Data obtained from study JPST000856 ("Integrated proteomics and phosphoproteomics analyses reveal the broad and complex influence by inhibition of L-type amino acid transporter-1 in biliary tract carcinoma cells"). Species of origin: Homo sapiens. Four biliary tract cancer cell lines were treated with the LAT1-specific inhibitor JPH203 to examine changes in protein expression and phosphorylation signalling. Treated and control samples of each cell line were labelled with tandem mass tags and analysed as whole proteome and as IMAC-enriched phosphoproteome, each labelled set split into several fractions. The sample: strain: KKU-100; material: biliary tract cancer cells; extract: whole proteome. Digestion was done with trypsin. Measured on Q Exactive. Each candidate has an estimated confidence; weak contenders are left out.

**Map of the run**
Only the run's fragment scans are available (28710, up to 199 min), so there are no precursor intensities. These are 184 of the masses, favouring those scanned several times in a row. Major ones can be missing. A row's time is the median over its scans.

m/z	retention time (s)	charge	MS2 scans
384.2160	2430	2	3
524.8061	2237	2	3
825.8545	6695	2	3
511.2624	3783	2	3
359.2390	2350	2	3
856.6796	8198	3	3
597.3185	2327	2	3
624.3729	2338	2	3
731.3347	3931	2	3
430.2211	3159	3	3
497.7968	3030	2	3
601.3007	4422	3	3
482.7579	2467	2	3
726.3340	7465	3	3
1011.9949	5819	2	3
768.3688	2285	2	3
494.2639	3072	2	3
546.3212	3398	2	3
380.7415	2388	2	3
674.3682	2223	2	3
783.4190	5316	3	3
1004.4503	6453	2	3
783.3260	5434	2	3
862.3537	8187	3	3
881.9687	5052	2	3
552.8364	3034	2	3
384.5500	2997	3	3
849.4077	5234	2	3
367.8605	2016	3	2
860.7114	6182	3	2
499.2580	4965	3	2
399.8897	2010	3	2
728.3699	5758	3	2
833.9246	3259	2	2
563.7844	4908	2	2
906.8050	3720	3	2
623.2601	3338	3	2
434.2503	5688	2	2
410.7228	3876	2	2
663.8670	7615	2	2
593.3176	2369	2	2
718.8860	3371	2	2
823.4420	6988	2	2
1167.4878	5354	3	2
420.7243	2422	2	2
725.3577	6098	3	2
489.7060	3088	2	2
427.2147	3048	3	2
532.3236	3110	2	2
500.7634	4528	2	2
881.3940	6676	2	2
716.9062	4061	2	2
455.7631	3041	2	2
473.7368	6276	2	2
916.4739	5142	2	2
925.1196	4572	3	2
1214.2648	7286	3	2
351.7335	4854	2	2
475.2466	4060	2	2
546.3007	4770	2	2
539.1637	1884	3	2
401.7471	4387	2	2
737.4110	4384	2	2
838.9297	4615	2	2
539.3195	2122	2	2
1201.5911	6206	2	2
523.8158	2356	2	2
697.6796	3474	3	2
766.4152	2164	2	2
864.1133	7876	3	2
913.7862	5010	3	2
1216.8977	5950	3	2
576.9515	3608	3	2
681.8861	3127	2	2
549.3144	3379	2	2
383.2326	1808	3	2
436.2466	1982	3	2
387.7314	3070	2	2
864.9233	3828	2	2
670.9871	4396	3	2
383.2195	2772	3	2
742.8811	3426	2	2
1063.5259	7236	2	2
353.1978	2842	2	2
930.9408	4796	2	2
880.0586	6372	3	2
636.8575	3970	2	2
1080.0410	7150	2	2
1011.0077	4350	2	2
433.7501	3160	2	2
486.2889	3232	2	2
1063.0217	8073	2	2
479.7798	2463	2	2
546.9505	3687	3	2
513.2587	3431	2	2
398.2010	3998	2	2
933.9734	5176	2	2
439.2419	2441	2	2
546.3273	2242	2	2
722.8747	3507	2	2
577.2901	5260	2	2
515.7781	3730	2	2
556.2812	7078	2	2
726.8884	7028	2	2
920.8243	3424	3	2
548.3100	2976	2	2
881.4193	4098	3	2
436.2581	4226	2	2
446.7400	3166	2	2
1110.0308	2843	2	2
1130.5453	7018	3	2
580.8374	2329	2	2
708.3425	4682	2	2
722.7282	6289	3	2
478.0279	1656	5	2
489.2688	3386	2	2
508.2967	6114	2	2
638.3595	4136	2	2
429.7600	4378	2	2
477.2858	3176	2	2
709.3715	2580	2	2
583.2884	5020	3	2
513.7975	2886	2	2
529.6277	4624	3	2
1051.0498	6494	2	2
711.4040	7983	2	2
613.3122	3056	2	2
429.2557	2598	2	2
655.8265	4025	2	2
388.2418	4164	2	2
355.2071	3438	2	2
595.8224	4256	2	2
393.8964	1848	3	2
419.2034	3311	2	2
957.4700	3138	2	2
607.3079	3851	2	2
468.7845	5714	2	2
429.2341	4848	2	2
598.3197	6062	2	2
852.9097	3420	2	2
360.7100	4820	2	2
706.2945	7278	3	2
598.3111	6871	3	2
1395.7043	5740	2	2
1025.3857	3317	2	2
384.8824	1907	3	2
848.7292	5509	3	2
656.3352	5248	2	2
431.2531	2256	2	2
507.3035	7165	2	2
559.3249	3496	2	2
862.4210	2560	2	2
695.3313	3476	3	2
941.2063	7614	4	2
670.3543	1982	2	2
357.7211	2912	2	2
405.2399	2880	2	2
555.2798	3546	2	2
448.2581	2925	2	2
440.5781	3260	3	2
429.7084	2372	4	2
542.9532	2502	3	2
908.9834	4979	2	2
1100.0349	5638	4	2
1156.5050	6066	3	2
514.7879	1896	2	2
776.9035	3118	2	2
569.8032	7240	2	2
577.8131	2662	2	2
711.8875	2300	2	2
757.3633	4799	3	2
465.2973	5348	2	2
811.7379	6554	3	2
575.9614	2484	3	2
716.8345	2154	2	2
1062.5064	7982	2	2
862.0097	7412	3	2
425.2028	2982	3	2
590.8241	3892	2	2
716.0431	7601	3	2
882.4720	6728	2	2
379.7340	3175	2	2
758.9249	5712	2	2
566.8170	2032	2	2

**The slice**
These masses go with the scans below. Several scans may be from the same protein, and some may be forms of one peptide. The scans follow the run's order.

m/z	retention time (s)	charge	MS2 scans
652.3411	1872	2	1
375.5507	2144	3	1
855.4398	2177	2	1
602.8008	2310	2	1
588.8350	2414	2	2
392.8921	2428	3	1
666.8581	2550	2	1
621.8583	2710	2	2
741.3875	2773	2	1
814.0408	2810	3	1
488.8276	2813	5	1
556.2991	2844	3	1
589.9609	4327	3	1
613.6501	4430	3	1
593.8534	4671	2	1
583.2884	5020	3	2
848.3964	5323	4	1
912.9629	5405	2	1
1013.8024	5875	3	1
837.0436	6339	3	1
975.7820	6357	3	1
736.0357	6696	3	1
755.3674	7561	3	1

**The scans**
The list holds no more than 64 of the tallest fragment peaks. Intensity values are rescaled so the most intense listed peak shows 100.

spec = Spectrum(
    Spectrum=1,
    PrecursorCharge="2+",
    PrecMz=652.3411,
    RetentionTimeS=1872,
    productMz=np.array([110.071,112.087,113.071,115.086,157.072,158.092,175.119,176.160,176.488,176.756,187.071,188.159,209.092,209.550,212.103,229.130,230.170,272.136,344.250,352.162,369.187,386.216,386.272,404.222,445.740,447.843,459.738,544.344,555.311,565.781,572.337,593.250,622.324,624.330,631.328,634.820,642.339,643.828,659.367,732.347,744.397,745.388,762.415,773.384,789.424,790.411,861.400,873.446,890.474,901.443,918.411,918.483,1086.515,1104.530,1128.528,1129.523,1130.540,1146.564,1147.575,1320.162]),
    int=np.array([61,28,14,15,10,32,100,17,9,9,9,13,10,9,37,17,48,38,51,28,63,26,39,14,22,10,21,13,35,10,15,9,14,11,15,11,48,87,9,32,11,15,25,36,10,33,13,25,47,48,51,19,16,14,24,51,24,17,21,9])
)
Proposed sequence: (+229.16)-RGESMQPNR, 99%
From: Eukaryotic translation initiation factor 3 subunit G (EIF3G, O75821)
Assigned peaks: imm. R-NH3 at 112.087; y1-NH3 at 158.092; y1 at 175.119; int. GE at 187.071; int. PN at 212.103; tag ion at 230.170; y2-NH3 at 272.136; y3-NH3 at 369.187; y3 at 386.216; b1 at 386.272; b6(2+) at 459.738; a3 at 544.344; b3-NH3 at 555.311; b3 at 572.337; b4-NH3 at 642.339; p-NH3(2+) at 643.828; b4 at 659.367; y6 at 732.347; a5 at 762.415; b5-NH3 at 773.384; b5 at 790.411; b6-NH3 at 901.443; y8 at 918.411

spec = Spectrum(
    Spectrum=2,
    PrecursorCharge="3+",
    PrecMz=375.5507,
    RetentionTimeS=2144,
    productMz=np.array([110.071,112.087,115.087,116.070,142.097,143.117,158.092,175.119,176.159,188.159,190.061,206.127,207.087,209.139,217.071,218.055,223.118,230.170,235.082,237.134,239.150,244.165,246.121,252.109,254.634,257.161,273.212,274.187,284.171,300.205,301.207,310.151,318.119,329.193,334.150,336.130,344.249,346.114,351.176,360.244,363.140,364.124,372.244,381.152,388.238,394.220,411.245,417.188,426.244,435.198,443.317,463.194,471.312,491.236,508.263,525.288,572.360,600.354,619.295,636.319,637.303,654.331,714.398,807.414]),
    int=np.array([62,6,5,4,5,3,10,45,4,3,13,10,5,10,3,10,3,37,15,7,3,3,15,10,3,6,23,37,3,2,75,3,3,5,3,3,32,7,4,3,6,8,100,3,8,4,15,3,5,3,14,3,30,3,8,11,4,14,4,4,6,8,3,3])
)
Proposed sequence: (+229.16)-AAVENHVR, 99%
From: Ribose-5-phosphate isomerase (RPIA, P49247)
Assigned peaks: imm. H at 110.071; imm. R-NH3 at 112.087; y1-NH3 at 158.092; y1 at 175.119; y3(2+) at 206.127; int. HV-CO at 209.139; tag ion at 230.170; int. HV at 237.134; int. NH at 252.109; y4-NH3(2+) at 254.634; y2-NH3 at 257.161; a1 at 273.212; y2 at 274.187; b1 at 301.207; a2 at 344.249; int. NHV at 351.176; int. ENH-H2O at 363.140; b2 at 372.244; int. ENH at 381.152; y3-NH3 at 394.220; y3 at 411.245; a3 at 443.317; b3 at 471.312; y4-NH3 at 508.263; y4 at 525.288; a4 at 572.360; b4 at 600.354; y5-H2O at 636.319; y5-NH3 at 637.303; y5 at 654.331; b5 at 714.398; y7-NH3 at 807.414

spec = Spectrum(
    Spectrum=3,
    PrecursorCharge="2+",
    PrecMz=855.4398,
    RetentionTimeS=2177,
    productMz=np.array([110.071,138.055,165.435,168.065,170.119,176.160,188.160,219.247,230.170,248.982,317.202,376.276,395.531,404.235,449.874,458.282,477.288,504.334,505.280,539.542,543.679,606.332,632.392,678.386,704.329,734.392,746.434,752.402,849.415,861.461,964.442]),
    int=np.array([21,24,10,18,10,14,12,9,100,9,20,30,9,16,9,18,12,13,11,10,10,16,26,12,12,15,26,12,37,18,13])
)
Proposed sequence: (+229.16)-SSTTQN(+0.98)N(+0.98)NQQK(+229.16), 98%
From: CCR4-NOT transcription complex subunit 2 (CNOT2, Q9NZN8)
Assigned peaks: tag ion at 230.170; b1 at 317.202; y1 at 376.276; b2 at 404.235; a3 at 477.288; y2 at 504.334; b3 at 505.280; b4 at 606.332; y3 at 632.392; b5 at 734.392; y4 at 746.434; b6 at 849.415; y5 at 861.461; b7 at 964.442

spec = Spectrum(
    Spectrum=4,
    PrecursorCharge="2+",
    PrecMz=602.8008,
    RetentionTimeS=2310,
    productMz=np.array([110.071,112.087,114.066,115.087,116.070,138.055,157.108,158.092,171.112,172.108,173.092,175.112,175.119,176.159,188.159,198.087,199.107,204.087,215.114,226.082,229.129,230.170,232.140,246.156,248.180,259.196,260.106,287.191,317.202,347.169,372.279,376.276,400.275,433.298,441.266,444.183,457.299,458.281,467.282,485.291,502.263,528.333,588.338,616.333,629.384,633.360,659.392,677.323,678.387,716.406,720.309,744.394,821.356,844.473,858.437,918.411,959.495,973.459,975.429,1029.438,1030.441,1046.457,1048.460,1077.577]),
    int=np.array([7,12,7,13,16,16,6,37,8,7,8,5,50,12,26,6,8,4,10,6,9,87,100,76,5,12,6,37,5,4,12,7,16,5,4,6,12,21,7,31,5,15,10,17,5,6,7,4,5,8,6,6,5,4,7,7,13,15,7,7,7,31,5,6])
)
Proposed sequence: (+229.16)-GPTMQNDGR, 99%
From: Cell cycle progression protein 1 (CCPG1, Q9ULG6)
Assigned peaks: imm. R-NH3 at 112.087; y1-H2O at 157.108; y1-NH3 at 158.092; y1 at 175.119; y2-NH3 at 215.114; tag ion at 230.170; y2 at 232.140; a1 at 259.196; b1 at 287.191; y3 at 347.169; y4-NH3 at 444.183; a3 at 457.299; b3-H2O at 467.282; b3 at 485.291; a4 at 588.338; b4 at 616.333; y6 at 720.309; b5 at 744.394; y7 at 821.356; b6 at 858.437; y8 at 918.411; b7 at 973.459

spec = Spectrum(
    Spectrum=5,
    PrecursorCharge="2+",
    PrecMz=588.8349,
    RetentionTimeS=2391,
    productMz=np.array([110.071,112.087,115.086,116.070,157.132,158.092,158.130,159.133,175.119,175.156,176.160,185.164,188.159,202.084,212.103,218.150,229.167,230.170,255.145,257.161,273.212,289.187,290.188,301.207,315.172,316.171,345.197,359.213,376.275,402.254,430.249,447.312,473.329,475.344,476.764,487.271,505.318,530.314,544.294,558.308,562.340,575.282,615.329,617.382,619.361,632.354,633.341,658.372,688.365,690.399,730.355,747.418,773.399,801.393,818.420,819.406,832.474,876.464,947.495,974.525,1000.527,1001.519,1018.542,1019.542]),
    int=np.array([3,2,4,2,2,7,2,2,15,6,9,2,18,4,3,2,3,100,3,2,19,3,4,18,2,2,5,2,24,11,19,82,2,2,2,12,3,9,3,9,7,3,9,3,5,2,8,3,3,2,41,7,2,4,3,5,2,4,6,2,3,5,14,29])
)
Proposed sequence: (+229.16)-AEGAGDAK(+229.16), 99%
From: Non-histone chromosomal protein HMG-17 (HMGN2, P05204)
Assigned peaks: tag ion at 230.170; a1 at 273.212; b1 at 301.207; y1 at 376.275; a2 at 402.254; b2 at 430.249; y2 at 447.312; b3 at 487.271; a4 at 530.314; b4 at 558.308; y3 at 562.340; b5 at 615.329; y4 at 619.361; y5 at 690.399; b6 at 730.355; y6 at 747.418; a7 at 773.399; b7 at 801.393; y7 at 876.464

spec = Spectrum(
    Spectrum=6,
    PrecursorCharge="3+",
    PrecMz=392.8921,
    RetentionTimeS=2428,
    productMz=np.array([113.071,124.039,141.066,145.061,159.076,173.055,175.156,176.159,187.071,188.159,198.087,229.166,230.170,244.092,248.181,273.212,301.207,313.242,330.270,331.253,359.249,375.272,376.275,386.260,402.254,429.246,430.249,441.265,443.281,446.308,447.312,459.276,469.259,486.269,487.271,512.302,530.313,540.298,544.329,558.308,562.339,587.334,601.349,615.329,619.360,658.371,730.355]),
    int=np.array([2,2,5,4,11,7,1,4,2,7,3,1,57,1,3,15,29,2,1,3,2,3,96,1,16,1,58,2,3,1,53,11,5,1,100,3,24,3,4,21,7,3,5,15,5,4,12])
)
Same neutral mass as scan 5, in a different charge state. Shared peaks include that scan's b3, b4, b5, b6, y1, y2, y3 and y4.
Proposed sequence: (+229.16)-AEGAGDAK(+229.16), 99%
From: Non-histone chromosomal protein HMG-17 (HMGN2, P05204)
Assigned peaks: int. GD-CO at 145.061; int. EG-CO at 159.076; int. GD at 173.055; int. EG at 187.071; tag ion at 230.170; int. AGD at 244.092; a1 at 273.212; b1 at 301.207; y1-NH3 at 359.249; y1 at 376.275; a2 at 402.254; b2 at 430.249; y2 at 447.312; a3 at 459.276; b3-H2O at 469.259; b3 at 487.271; a4 at 530.313; b4-H2O at 540.298; y3-H2O at 544.329; b4 at 558.308; y3 at 562.339; a5 at 587.334; y4-H2O at 601.349; b5 at 615.329; y4 at 619.360; b6 at 730.355

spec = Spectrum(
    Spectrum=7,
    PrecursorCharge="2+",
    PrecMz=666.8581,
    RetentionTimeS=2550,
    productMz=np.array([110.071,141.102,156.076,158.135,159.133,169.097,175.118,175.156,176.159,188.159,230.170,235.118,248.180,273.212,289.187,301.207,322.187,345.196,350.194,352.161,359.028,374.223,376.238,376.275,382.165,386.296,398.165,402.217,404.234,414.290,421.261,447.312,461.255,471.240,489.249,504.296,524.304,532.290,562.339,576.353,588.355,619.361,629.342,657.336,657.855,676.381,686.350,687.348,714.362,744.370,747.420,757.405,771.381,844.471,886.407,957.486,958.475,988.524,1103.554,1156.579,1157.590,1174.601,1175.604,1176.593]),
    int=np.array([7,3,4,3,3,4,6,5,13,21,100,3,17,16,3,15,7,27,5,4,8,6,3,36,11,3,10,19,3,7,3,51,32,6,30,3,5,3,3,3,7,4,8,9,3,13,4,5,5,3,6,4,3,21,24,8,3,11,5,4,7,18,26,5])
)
Proposed sequence: (+229.16)-N(+0.98)GSPAGGDAK(+229.16), 90%
From: Acyl-CoA:lysophosphatidylglycerol acyltransferase 1 (LPGAT1, Q92604)
Assigned peaks: int. PA-CO at 141.102; int. PA at 169.097; tag ion at 230.170; b1 at 345.196; a2 at 374.223; y1 at 376.275; int. PAGGD at 398.165; b2 at 402.217; y2 at 447.312; a3 at 461.255; b3-H2O at 471.240; b3 at 489.249; y3 at 562.339; y4 at 619.361; a5 at 629.342; b5 at 657.336; p-H2O(2+) at 657.855; y5 at 676.381; b6 at 714.362; y6 at 747.420; b7 at 771.381; y7 at 844.471; b8 at 886.407; y9 at 988.524

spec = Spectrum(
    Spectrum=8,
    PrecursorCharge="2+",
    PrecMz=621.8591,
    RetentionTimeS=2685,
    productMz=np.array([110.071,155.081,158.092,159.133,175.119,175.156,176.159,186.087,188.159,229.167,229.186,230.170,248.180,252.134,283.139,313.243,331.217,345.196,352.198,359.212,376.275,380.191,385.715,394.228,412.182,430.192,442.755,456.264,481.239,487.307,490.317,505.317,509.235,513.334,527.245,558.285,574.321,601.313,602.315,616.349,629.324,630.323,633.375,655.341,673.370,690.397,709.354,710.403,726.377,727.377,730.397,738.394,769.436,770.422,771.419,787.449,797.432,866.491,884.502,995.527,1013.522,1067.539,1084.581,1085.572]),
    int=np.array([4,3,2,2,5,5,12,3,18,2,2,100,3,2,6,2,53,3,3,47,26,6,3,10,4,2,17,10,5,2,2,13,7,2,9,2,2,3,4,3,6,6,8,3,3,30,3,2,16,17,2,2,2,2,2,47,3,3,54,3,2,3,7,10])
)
Proposed sequence: (+229.16)-EPPGQEK(+229.16), 99%
From: Cystine/glutamate transporter (SLC7A11, Q9UPY5)
Assigned peaks: int. PG at 155.081; int. GQ-CO at 158.092; int. GQ at 186.087; tag ion at 230.170; int. PPG at 252.134; int. PGQ at 283.139; a1 at 331.217; b1 at 359.212; y1 at 376.275; int. PPGQ at 380.191; y5-NH3(2+) at 385.715; y5(2+) at 394.228; int. PGQE at 412.182; y6(2+) at 442.755; b2 at 456.264; y2-H2O at 487.307; y2 at 505.317; int. PPGQE at 509.235; y3-NH3 at 616.349; y3 at 633.375; y4-NH3 at 673.370; y4 at 690.397; a5 at 710.403; b5 at 738.394; y5-H2O at 769.436; y5-NH3 at 770.422; y5-NH3 M+1 at 771.419; y5 at 787.449; y6-H2O at 866.491; y6 at 884.502

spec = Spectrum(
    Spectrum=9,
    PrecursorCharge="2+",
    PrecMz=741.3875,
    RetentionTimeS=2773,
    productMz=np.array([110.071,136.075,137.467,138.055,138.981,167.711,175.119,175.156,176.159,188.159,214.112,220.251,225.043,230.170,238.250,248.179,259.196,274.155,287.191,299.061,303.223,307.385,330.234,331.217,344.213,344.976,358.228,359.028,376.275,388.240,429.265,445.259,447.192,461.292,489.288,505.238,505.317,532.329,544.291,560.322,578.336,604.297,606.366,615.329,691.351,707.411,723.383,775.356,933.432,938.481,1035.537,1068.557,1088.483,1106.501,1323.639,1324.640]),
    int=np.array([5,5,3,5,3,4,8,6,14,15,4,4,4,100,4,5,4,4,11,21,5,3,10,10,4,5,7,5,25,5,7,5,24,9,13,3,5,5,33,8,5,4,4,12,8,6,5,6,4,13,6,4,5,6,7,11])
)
Proposed sequence: (+229.16)-GAADAC(+57.02)TTEK(+229.16), 99%
From: Pygopus homolog 1 (PYGO1, Q9Y3Y4)
Assigned peaks: tag ion at 230.170; a1 at 259.196; b1 at 287.191; a2 at 330.234; b2 at 358.228; y1 at 376.275; b3 at 429.265; y2 at 505.317; b4 at 544.291; y3 at 606.366; b5 at 615.329; y4 at 707.411; b6 at 775.356; y6 at 938.481; b9-H2O at 1088.483; b9 at 1106.501

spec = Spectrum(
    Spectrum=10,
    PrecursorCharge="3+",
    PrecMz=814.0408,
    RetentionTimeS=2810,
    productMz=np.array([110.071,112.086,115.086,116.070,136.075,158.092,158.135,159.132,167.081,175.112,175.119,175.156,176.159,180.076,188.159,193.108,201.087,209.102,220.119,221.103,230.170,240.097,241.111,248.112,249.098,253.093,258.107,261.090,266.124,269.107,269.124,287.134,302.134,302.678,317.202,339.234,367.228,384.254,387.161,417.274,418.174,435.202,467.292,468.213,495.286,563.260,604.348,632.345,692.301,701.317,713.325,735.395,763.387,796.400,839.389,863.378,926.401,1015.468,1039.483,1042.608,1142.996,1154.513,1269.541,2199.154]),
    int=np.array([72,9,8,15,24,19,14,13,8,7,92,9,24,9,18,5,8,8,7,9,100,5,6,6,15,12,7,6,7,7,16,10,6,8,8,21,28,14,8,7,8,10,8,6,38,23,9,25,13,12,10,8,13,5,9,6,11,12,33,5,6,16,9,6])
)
Proposed sequence: (+229.16)-HQHMHDRDDLYAEQMER, 99%
From: FACT complex subunit SPT16 (SUPT16H, Q9Y5B9)
Assigned peaks: imm. H at 110.071; imm. R-NH3 at 112.086; imm. Y at 136.075; y1-NH3 at 158.092; y1 at 175.119; int. AE at 201.087; tag ion at 230.170; int. EQ-H2O at 240.097; int. HM-CO at 241.111; int. HD at 253.093; int. EQ at 258.107; int. ME at 261.090; int. QH at 266.124; int. HM at 269.107; y2-NH3 at 287.134; a1 at 339.234; b1 at 367.228; int. DRD at 387.161; y3-NH3 at 418.174; y3 at 435.202; a2 at 467.292; b2 at 495.286; y4 at 563.260; a3 at 604.348; b3 at 632.345; y5 at 692.301; b9(2+) at 701.317; y11(2+) at 713.325; a4 at 735.395; b4 at 763.387; b11(2+) at 839.389; y7 at 926.401; b6 at 1015.468; y8 at 1039.483; y9 at 1154.513; y10 at 1269.541

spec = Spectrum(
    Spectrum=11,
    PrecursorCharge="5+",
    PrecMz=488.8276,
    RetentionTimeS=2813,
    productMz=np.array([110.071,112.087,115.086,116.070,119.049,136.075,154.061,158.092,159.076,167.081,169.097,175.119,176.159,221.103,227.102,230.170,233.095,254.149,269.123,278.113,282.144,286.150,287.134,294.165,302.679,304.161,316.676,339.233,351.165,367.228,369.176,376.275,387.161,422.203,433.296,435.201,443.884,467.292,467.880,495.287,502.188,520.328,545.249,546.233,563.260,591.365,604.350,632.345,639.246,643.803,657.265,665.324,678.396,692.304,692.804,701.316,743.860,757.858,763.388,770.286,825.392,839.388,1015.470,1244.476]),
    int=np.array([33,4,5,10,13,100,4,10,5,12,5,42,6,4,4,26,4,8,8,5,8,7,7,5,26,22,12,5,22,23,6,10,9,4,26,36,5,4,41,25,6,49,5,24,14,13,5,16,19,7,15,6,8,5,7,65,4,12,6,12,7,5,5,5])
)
Same neutral mass as scan 10, in a different charge state and at about the same time. The peaks in common include that scan's b4, b6, b9(2+), b11(2+), y1, y3, y4 and y5.
Proposed sequence: (+229.16)-HQHMHDRDDLYAEQMER, 99%
From: FACT complex subunit SPT16 (SUPT16H, Q9Y5B9)
Assigned peaks: imm. H at 110.071; imm. R-NH3 at 112.087; imm. Y at 136.075; y1-NH3 at 158.092; y1 at 175.119; tag ion at 230.170; y2-H2O at 286.150; y2-NH3 at 287.134; y2 at 304.161; b3(2+) at 316.676; a1 at 339.233; b1 at 367.228; int. DRD at 387.161; y3 at 435.201; a2 at 467.292; b9(3+) at 467.880; b2 at 495.287; int. DRDD at 502.188; y4-H2O at 545.249; y4-NH3 at 546.233; y4 at 563.260; a3 at 604.350; b3 at 632.345; b8(2+) at 643.803; y5 at 692.304; b9-NH3(2+) at 692.804; b9(2+) at 701.316; b10(2+) at 757.858; b4 at 763.388; b11(2+) at 839.388; b6 at 1015.470

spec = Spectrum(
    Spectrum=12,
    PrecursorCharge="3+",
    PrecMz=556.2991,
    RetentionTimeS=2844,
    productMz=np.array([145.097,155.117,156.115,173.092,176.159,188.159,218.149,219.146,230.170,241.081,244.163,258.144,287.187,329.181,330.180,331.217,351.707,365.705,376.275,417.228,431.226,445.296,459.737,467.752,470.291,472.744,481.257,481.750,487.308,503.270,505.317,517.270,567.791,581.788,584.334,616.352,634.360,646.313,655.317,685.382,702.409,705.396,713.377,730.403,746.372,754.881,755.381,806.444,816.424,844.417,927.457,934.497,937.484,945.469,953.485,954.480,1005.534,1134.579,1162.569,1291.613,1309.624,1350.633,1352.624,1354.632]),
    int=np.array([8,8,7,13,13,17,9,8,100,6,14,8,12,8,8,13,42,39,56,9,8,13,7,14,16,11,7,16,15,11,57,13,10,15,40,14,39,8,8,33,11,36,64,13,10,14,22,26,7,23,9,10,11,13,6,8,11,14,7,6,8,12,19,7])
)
Proposed sequence: (+229.16)-TRNEMTAEEK(+229.16), 99%
From: FACT complex subunit SPT16 (SUPT16H, Q9Y5B9)
Assigned peaks: int. TA-CO at 145.097; int. TA at 173.092; tag ion at 230.170; b2(2+) at 244.163; b1 at 331.217; b4(2+) at 365.705; y1 at 376.275; b5(2+) at 431.226; b2-NH3 at 470.291; b6-H2O(2+) at 472.744; b6(2+) at 481.750; y2-H2O at 487.308; y2 at 505.317; b7(2+) at 517.270; b8(2+) at 581.788; b3-NH3 at 584.334; y3-H2O at 616.352; y3 at 634.360; b9(2+) at 646.313; a4 at 702.409; y4 at 705.396; b4-NH3 at 713.377; b4 at 730.403; y5 at 806.444; b5-NH3 at 844.417; y6 at 937.484; b6-NH3 at 945.469; a8 at 1134.579; b8 at 1162.569; b9 at 1291.613

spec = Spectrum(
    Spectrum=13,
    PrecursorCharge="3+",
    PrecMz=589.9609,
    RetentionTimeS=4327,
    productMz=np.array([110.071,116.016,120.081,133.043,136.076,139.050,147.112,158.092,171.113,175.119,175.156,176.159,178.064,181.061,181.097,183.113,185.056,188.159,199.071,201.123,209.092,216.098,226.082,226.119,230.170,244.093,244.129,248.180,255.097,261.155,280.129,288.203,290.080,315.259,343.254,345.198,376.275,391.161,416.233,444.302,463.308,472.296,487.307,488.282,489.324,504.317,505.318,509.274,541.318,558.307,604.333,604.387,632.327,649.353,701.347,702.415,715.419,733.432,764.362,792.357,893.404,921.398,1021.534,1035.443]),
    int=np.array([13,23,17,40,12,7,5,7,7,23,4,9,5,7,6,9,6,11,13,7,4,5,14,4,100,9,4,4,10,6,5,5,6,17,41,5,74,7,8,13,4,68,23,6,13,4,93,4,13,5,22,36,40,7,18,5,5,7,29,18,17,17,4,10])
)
Proposed sequence: (+229.16)-LEC(+57.02)C(+57.02)ENEVEK(+229.16), 99%
From: NEDD8 ultimate buster 1 (NUB1, Q9Y5A7)
Assigned peaks: imm. C(cam) at 133.043; int. EN-CO at 216.098; int. EN-H2O at 226.082; tag ion at 230.170; int. EN at 244.093; int. EC(+57.02) at 290.080; a1 at 315.259; b1 at 343.254; y1 at 376.275; a2 at 444.302; b2 at 472.296; y2-H2O at 487.307; y2 at 505.318; a3 at 604.333; y3 at 604.387; b3 at 632.327; y4-H2O at 715.419; y4 at 733.432; a4 at 764.362; b4 at 792.357; a5 at 893.404; b5 at 921.398; b6 at 1035.443

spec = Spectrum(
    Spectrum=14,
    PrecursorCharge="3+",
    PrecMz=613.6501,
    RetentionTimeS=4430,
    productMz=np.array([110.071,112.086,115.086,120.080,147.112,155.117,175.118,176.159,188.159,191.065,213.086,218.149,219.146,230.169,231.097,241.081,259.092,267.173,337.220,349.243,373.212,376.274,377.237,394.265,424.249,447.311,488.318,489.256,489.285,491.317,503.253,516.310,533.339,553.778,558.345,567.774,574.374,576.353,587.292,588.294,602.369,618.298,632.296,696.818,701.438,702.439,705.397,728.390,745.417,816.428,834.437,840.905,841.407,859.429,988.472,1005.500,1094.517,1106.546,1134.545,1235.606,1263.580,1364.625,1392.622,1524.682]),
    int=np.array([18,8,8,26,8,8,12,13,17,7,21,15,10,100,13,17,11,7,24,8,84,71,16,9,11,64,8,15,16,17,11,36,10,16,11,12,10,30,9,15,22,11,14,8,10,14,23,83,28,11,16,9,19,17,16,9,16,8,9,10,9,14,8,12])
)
Proposed sequence: (+229.16)-FRPDMEEEEAK(+229.16), 99%
From: Proteasome subunit beta type-7 (PSMB7, Q99436)
Assigned peaks: imm. R-NH3 at 112.086; imm. F at 120.080; int. PD at 213.086; tag ion at 230.169; int. EE-CO at 231.097; int. EE-H2O at 241.081; int. EE at 259.092; b2(2+) at 267.173; a1 at 349.243; b4(2+) at 373.212; y1 at 376.274; b1 at 377.237; y2 at 447.311; b6(2+) at 503.253; b2-NH3 at 516.310; b2 at 533.339; y3-H2O at 558.345; b7(2+) at 567.774; y3 at 576.353; b8(2+) at 632.296; b9(2+) at 696.818; y4 at 705.397; b4-NH3 at 728.390; b4 at 745.417; y5-H2O at 816.428; y5 at 834.437; b5-NH3 at 859.429; b6-NH3 at 988.472; b6 at 1005.500; y7 at 1094.517; a7 at 1106.546; b7 at 1134.545; b8 at 1263.580; a9 at 1364.625; b9 at 1392.622

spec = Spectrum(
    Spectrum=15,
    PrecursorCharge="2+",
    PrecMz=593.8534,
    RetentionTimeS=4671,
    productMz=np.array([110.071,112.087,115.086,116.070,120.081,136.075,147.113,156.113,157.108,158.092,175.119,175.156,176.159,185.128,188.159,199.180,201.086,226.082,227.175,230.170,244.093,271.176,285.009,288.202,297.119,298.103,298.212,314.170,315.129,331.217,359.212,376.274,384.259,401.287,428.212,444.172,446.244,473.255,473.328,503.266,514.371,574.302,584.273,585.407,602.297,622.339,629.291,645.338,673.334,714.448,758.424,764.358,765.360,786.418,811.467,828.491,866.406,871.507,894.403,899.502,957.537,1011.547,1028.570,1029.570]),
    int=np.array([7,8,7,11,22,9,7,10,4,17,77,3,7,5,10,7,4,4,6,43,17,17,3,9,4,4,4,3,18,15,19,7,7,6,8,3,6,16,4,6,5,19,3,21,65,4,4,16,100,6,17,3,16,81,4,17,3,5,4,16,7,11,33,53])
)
Proposed sequence: (+229.16)-ENEALLLR, 99%
From: Fermitin family homolog 2 (FERMT2, Q96AC1)
Assigned peaks: imm. R-NH3 at 112.087; y1-H2O at 157.108; y1-NH3 at 158.092; y1 at 175.119; int. AL at 185.128; int. LL-CO at 199.180; int. EA at 201.086; int. NE-H2O at 226.082; int. LL at 227.175; tag ion at 230.170; int. NE at 244.093; y2-NH3 at 271.176; y2 at 288.202; int. NEA-H2O at 297.119; int. ALL at 298.212; int. EAL at 314.170; int. NEA at 315.129; a1 at 331.217; b1 at 359.212; y3-NH3 at 384.259; y3 at 401.287; int. NEAL at 428.212; b2 at 473.255; y4 at 514.371; a3 at 574.302; y5 at 585.407; b3 at 602.297; a4 at 645.338; b4 at 673.334; y6 at 714.448; a5 at 758.424; b5 at 786.418; y7-NH3 at 811.467; y7 at 828.491; a6 at 871.507; b6 at 899.502

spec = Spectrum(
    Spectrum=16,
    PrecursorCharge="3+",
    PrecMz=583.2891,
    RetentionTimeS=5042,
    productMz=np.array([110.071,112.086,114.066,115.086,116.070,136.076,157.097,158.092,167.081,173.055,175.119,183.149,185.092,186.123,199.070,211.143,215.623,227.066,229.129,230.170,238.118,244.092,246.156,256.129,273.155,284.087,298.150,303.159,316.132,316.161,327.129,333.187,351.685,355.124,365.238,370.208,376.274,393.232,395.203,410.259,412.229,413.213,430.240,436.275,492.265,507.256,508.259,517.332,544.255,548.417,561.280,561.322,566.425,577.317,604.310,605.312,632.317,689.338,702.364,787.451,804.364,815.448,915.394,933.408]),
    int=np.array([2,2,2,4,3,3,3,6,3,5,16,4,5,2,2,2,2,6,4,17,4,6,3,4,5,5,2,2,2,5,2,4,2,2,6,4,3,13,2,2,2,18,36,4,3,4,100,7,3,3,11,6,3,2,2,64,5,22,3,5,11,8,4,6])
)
Proposed sequence: (+229.16)-YDPPLEDGAMPSAR, 99%
From: F-actin-capping protein subunit beta (CAPZB, P47756)
Assigned peaks: imm. R-NH3 at 112.086; imm. Y at 136.076; int. PS-CO at 157.097; y1-NH3 at 158.092; int. PS-H2O at 167.081; int. DG at 173.055; y1 at 175.119; int. PL-CO at 183.149; int. PS at 185.092; int. PL at 211.143; y4(2+) at 215.623; y2-NH3 at 229.129; tag ion at 230.170; int. PSA-H2O at 238.118; int. DGA at 244.092; y2 at 246.156; int. PSA at 256.129; int. MPS at 316.132; y3-NH3 at 316.161; y3 at 333.187; a1 at 365.238; b1 at 393.232; y4-H2O at 412.229; y4-NH3 at 413.213; y4 at 430.240; b2 at 508.259; y5-NH3 at 544.255; y5 at 561.280; a3 at 577.317; b3 at 605.312; y6 at 632.317; y7 at 689.338; b4 at 702.364; a5 at 787.451; y8 at 804.364; b5 at 815.448; y9-H2O at 915.394; y9 at 933.408

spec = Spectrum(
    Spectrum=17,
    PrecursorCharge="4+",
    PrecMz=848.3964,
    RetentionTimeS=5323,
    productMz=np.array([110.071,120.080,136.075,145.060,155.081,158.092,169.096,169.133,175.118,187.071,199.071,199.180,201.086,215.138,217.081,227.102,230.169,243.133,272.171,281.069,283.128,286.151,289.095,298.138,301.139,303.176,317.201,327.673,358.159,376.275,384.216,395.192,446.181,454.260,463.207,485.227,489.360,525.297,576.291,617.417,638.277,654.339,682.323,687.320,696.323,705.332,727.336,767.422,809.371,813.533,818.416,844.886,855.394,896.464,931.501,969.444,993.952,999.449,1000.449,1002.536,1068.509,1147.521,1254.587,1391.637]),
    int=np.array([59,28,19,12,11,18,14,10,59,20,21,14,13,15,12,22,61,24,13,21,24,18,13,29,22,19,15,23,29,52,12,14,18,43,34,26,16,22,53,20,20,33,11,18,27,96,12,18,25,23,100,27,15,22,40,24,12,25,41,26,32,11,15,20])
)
Proposed sequence: (+229.16)-SHAELEGN(+0.98)GEHPEAPGSGEGSEALLEIC(+57.02)QR, 95%
From: DNA polymerase subunit gamma-2 (POLG2, Q9UHN1)
Assigned peaks: imm. H at 110.071; int. GS at 145.060; int. PG at 155.081; y1-NH3 at 158.092; int. AP at 169.096; y1 at 175.118; int. EG at 187.071; int. SE-H2O at 199.071; int. AE at 201.086; int. EL-CO at 215.138; int. SE at 217.081; int. PE at 227.102; tag ion at 230.169; int. EL at 243.133; y2-NH3 at 286.151; int. C(+57.02)Q at 289.095; int. PEA at 298.138; y2 at 303.176; b1 at 317.201; b4(2+) at 327.673; b5(2+) at 384.216; int. PEAP at 395.192; y3-NH3 at 446.181; b2 at 454.260; y3 at 463.207; b3 at 525.297; y4 at 576.291; b4 at 654.339; y5-H2O at 687.320; b11(2+) at 696.323; y5 at 705.332; b5 at 767.422; b13(2+) at 809.371; y6 at 818.416; b14(2+) at 844.886; b6 at 896.464; y7 at 931.501; b18(2+) at 993.952; y8 at 1002.536; b8 at 1068.509; b10 at 1254.587; b11 at 1391.637

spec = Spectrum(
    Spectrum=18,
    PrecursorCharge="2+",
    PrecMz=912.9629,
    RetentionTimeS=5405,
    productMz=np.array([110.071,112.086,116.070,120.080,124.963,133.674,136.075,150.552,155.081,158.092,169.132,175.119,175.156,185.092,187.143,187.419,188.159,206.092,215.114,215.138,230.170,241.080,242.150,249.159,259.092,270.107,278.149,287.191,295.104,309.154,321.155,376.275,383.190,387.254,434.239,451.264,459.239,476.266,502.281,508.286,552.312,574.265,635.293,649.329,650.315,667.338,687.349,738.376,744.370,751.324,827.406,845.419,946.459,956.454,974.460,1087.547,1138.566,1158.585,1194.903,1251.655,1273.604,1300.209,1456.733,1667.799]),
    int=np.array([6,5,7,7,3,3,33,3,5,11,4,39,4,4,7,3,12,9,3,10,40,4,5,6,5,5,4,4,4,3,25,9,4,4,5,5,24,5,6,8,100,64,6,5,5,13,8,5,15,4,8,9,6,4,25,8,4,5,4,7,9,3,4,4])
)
Proposed sequence: (+229.16)-GGDDLGTEIAN(+0.98)TLYR, 99%
From: Exosome complex component RRP42 (EXOSC7, Q15024)
Assigned peaks: imm. R-NH3 at 112.086; imm. Y at 136.075; y1-NH3 at 158.092; y1 at 175.119; int. TL-CO at 187.143; int. TL at 215.138; tag ion at 230.170; b1 at 287.191; y2-NH3 at 321.155; y3-NH3 at 434.239; y3 at 451.264; b3 at 459.239; y4 at 552.312; b4 at 574.265; y5-H2O at 649.329; y5-NH3 at 650.315; y5 at 667.338; b5 at 687.349; y6 at 738.376; b6 at 744.370; b7-H2O at 827.406; b7 at 845.419; a8 at 946.459; b8-H2O at 956.454; b8 at 974.460; b9 at 1087.547; y10 at 1138.566; b10 at 1158.585; y11 at 1251.655; b11 at 1273.604

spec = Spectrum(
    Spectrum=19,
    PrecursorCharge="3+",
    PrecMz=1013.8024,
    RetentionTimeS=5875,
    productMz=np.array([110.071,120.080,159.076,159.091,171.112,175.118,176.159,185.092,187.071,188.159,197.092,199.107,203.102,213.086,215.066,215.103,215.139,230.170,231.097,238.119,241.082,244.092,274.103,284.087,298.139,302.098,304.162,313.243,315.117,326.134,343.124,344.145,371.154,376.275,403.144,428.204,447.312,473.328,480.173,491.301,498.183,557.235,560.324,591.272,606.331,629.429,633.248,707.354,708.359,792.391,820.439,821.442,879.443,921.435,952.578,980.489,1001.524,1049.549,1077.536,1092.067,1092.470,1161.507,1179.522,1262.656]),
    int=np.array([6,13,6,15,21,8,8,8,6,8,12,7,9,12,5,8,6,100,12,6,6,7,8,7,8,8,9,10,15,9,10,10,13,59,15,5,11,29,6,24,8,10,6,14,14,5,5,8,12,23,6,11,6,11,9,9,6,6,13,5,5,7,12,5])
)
Proposed sequence: PTGDFDSK(+229.16)PSWADQVEEEGEDDK(+229.16), 90%
From: Eukaryotic translation initiation factor 3 subunit G (EIF3G, O75821)
Assigned peaks: imm. F at 120.080; imm. W at 159.091; a2 at 171.112; b2 at 199.107; tag ion at 230.170; b3-H2O at 238.119; int. TGD at 274.103; int. GED-H2O at 284.087; int. GED at 302.098; b4 at 371.154; y1 at 376.275; y2 at 491.301; int. PSWAD at 557.235; int. DSK(+229.16) at 560.324; y3 at 606.331; b6 at 633.248; y5 at 792.391; y6 at 921.435; a8 at 1049.549; b8 at 1077.536; y8-H2O at 1161.507; y8 at 1179.522

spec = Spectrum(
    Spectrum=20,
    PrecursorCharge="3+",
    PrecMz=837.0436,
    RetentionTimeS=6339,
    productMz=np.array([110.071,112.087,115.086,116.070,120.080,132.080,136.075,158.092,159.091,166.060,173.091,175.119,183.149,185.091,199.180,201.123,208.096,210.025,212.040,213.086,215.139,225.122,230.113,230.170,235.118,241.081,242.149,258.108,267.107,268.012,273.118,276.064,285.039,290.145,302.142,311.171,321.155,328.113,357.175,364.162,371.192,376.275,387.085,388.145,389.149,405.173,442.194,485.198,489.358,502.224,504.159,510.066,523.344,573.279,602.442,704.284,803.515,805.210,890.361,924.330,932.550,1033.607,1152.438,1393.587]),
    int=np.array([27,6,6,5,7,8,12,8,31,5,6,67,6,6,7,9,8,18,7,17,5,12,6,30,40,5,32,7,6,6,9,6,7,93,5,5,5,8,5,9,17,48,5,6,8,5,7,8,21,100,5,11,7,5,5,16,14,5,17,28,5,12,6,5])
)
Proposed sequence: no reliable match

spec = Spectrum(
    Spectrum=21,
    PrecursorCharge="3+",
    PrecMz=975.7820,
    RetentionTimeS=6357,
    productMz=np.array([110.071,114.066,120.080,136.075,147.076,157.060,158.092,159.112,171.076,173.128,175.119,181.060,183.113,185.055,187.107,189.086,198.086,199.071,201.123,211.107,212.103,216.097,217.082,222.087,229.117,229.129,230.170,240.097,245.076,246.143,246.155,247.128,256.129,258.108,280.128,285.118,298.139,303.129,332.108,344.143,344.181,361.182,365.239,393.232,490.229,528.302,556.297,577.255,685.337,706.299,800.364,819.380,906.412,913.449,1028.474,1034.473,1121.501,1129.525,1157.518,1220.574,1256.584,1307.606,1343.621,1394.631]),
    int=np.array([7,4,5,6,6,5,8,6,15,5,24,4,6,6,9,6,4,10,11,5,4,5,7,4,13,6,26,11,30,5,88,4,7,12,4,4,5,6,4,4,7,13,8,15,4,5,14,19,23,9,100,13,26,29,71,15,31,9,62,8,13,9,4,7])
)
Proposed sequence: (+229.16)-YYEDLDEVSSTSSVSQSLESEDAR, 99%
From: Nuclear pore complex protein Nup214 (NUP214, P35658)
Assigned peaks: imm. Y at 136.075; y1-NH3 at 158.092; int. VS-CO at 159.112; int. ST-H2O at 171.076; int. SL-CO at 173.128; y1 at 175.119; int. SL-H2O at 183.113; int. VS at 187.107; int. ST at 189.086; int. SQ-H2O at 198.086; int. ES-H2O at 199.071; int. SL at 201.123; int. SQ at 216.097; int. ES at 217.082; int. DL at 229.117; y2-NH3 at 229.129; tag ion at 230.170; int. ED at 245.076; y2 at 246.155; y5-H2O(2+) at 280.128; int. SQS-H2O at 285.118; int. SQS at 303.129; int. SED at 332.108; int. DLD at 344.143; y3 at 361.182; a1 at 365.239; b1 at 393.232; y4 at 490.229; a2 at 528.302; b2 at 556.297; y5 at 577.255; b3 at 685.337; y6 at 706.299; b4 at 800.364; y7 at 819.380; y8 at 906.412; b5 at 913.449; b6 at 1028.474; y9 at 1034.473; y10 at 1121.501; a7 at 1129.525; b7 at 1157.518; y11 at 1220.574; b8 at 1256.584; y12 at 1307.606; b9 at 1343.621; y13 at 1394.631

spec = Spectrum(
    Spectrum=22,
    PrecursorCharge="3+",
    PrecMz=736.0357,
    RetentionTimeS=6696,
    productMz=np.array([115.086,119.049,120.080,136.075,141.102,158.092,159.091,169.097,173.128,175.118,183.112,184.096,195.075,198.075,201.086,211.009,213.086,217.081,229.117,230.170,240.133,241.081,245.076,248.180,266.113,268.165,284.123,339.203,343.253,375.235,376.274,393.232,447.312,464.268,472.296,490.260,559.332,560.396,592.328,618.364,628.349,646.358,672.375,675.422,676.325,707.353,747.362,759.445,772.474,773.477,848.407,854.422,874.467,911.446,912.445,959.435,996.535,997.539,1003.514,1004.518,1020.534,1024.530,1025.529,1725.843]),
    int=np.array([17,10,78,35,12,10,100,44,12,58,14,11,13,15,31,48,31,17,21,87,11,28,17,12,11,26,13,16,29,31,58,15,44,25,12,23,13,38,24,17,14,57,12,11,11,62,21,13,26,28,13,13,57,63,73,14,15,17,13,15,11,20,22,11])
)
Proposed sequence: (+229.16)-IESSIDEQVQTAADDSLR, 90%
From: Centrosome-associated protein 350 (CEP350, Q5VT06)
Assigned peaks: y1-NH3 at 158.092; y1 at 175.118; tag ion at 230.170; b1 at 343.253; y3 at 375.235; b2 at 472.296; y4 at 490.260; b3 at 559.332; a4 at 618.364; b4-H2O at 628.349; b4 at 646.358; y6 at 676.325; y7 at 747.362; b5 at 759.445; y8 at 848.407; b6 at 874.467; y9-NH3 at 959.435; b7 at 1003.514; b7 M+1 at 1004.518

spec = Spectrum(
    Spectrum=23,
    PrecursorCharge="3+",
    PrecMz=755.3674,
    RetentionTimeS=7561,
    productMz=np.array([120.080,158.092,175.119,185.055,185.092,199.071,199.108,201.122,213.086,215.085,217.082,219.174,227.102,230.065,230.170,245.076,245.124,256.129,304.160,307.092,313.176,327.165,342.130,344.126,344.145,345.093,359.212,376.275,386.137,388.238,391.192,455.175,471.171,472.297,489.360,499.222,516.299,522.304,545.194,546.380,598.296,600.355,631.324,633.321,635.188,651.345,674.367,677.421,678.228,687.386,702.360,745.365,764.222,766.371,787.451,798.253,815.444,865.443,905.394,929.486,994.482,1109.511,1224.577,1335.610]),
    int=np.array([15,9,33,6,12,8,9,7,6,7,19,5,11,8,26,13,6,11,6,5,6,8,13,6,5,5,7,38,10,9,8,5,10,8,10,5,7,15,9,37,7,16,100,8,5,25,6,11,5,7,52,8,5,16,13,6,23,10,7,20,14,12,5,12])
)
Proposed sequence: (+229.16)-GTQDALNPEDEVDEFLSR, 99%
From: Adenylate cyclase type 6 (ADCY6, O43306)
Assigned peaks: imm. F at 120.080; y1-NH3 at 158.092; y1 at 175.119; int. PE-CO at 199.108; int. LS at 201.122; int. ED-CO at 217.082; int. PE at 227.102; tag ion at 230.170; int. ED at 245.076; y2-NH3 at 245.124; int. PED at 342.130; int. DEV at 344.145; b2 at 388.238; int. PEDE at 471.171; b3 at 516.299; y4 at 522.304; b4 at 631.324; y5 at 651.345; a5 at 674.367; b5 at 702.360; y6 at 766.371; a6 at 787.451; b6 at 815.444; y7 at 865.443; b7 at 929.486; y8 at 994.482; y9 at 1109.511; y11 at 1335.610

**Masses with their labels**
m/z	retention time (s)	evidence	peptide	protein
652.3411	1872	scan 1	(+229.16)-RGESMQPNR	EIF3G
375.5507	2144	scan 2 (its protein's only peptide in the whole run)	(+229.16)-AAVENHVR	RPIA (rests on one peptide)
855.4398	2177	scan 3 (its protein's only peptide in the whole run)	(+229.16)-SSTTQN(+0.98)N(+0.98)NQQK(+229.16)	CNOT2 (rests on one peptide)
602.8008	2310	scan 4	(+229.16)-GPTMQNDGR	CCPG1
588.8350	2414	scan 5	(+229.16)-AEGAGDAK(+229.16)	HMGN2
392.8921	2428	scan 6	(+229.16)-AEGAGDAK(+229.16)	HMGN2
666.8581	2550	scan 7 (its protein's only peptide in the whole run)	(+229.16)-N(+0.98)GSPAGGDAK(+229.16)	LPGAT1 (rests on one peptide)
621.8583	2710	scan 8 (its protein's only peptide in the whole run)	(+229.16)-EPPGQEK(+229.16)	SLC7A11 (rests on one peptide)
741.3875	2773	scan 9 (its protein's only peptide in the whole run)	(+229.16)-GAADAC(+57.02)TTEK(+229.16)	PYGO1 (rests on one peptide)
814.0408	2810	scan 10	(+229.16)-HQHMHDRDDLYAEQMER	SUPT16H
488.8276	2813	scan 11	(+229.16)-HQHMHDRDDLYAEQMER	SUPT16H
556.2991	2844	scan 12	(+229.16)-TRNEMTAEEK(+229.16)	SUPT16H
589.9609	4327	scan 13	(+229.16)-LEC(+57.02)C(+57.02)ENEVEK(+229.16)	NUB1
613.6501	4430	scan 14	(+229.16)-FRPDMEEEEAK(+229.16)	PSMB7
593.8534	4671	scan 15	(+229.16)-ENEALLLR	FERMT2
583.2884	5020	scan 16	(+229.16)-YDPPLEDGAMPSAR	CAPZB
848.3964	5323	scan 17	(+229.16)-SHAELEGN(+0.98)GEHPEAPGSGEGSEALLEIC(+57.02)QR	POLG2
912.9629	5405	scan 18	(+229.16)-GGDDLGTEIAN(+0.98)TLYR	EXOSC7
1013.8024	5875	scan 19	PTGDFDSK(+229.16)PSWADQVEEEGEDDK(+229.16)	EIF3G
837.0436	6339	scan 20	not assigned	-
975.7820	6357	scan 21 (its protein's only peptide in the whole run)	(+229.16)-YYEDLDEVSSTSSVSQSLESEDAR	NUP214 (rests on one peptide)
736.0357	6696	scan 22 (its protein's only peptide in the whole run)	(+229.16)-IESSIDEQVQTAADDSLR	CEP350 (rests on one peptide)
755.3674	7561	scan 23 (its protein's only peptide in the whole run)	(+229.16)-GTQDALNPEDEVDEFLSR	ADCY6 (rests on one peptide)

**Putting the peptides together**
- Scans 1 and 19: 2 peptides of Eukaryotic translation initiation factor 3 subunit G (EIF3G, O75821). These scans cover residues 2-24 and 225-233 of its 320 residues.
- Scans 10, 11 and 12: 2 peptides of FACT complex subunit SPT16 (SUPT16H, Q9Y5B9). These scans cover residues 464-473 and 754-770 of its 1047 residues.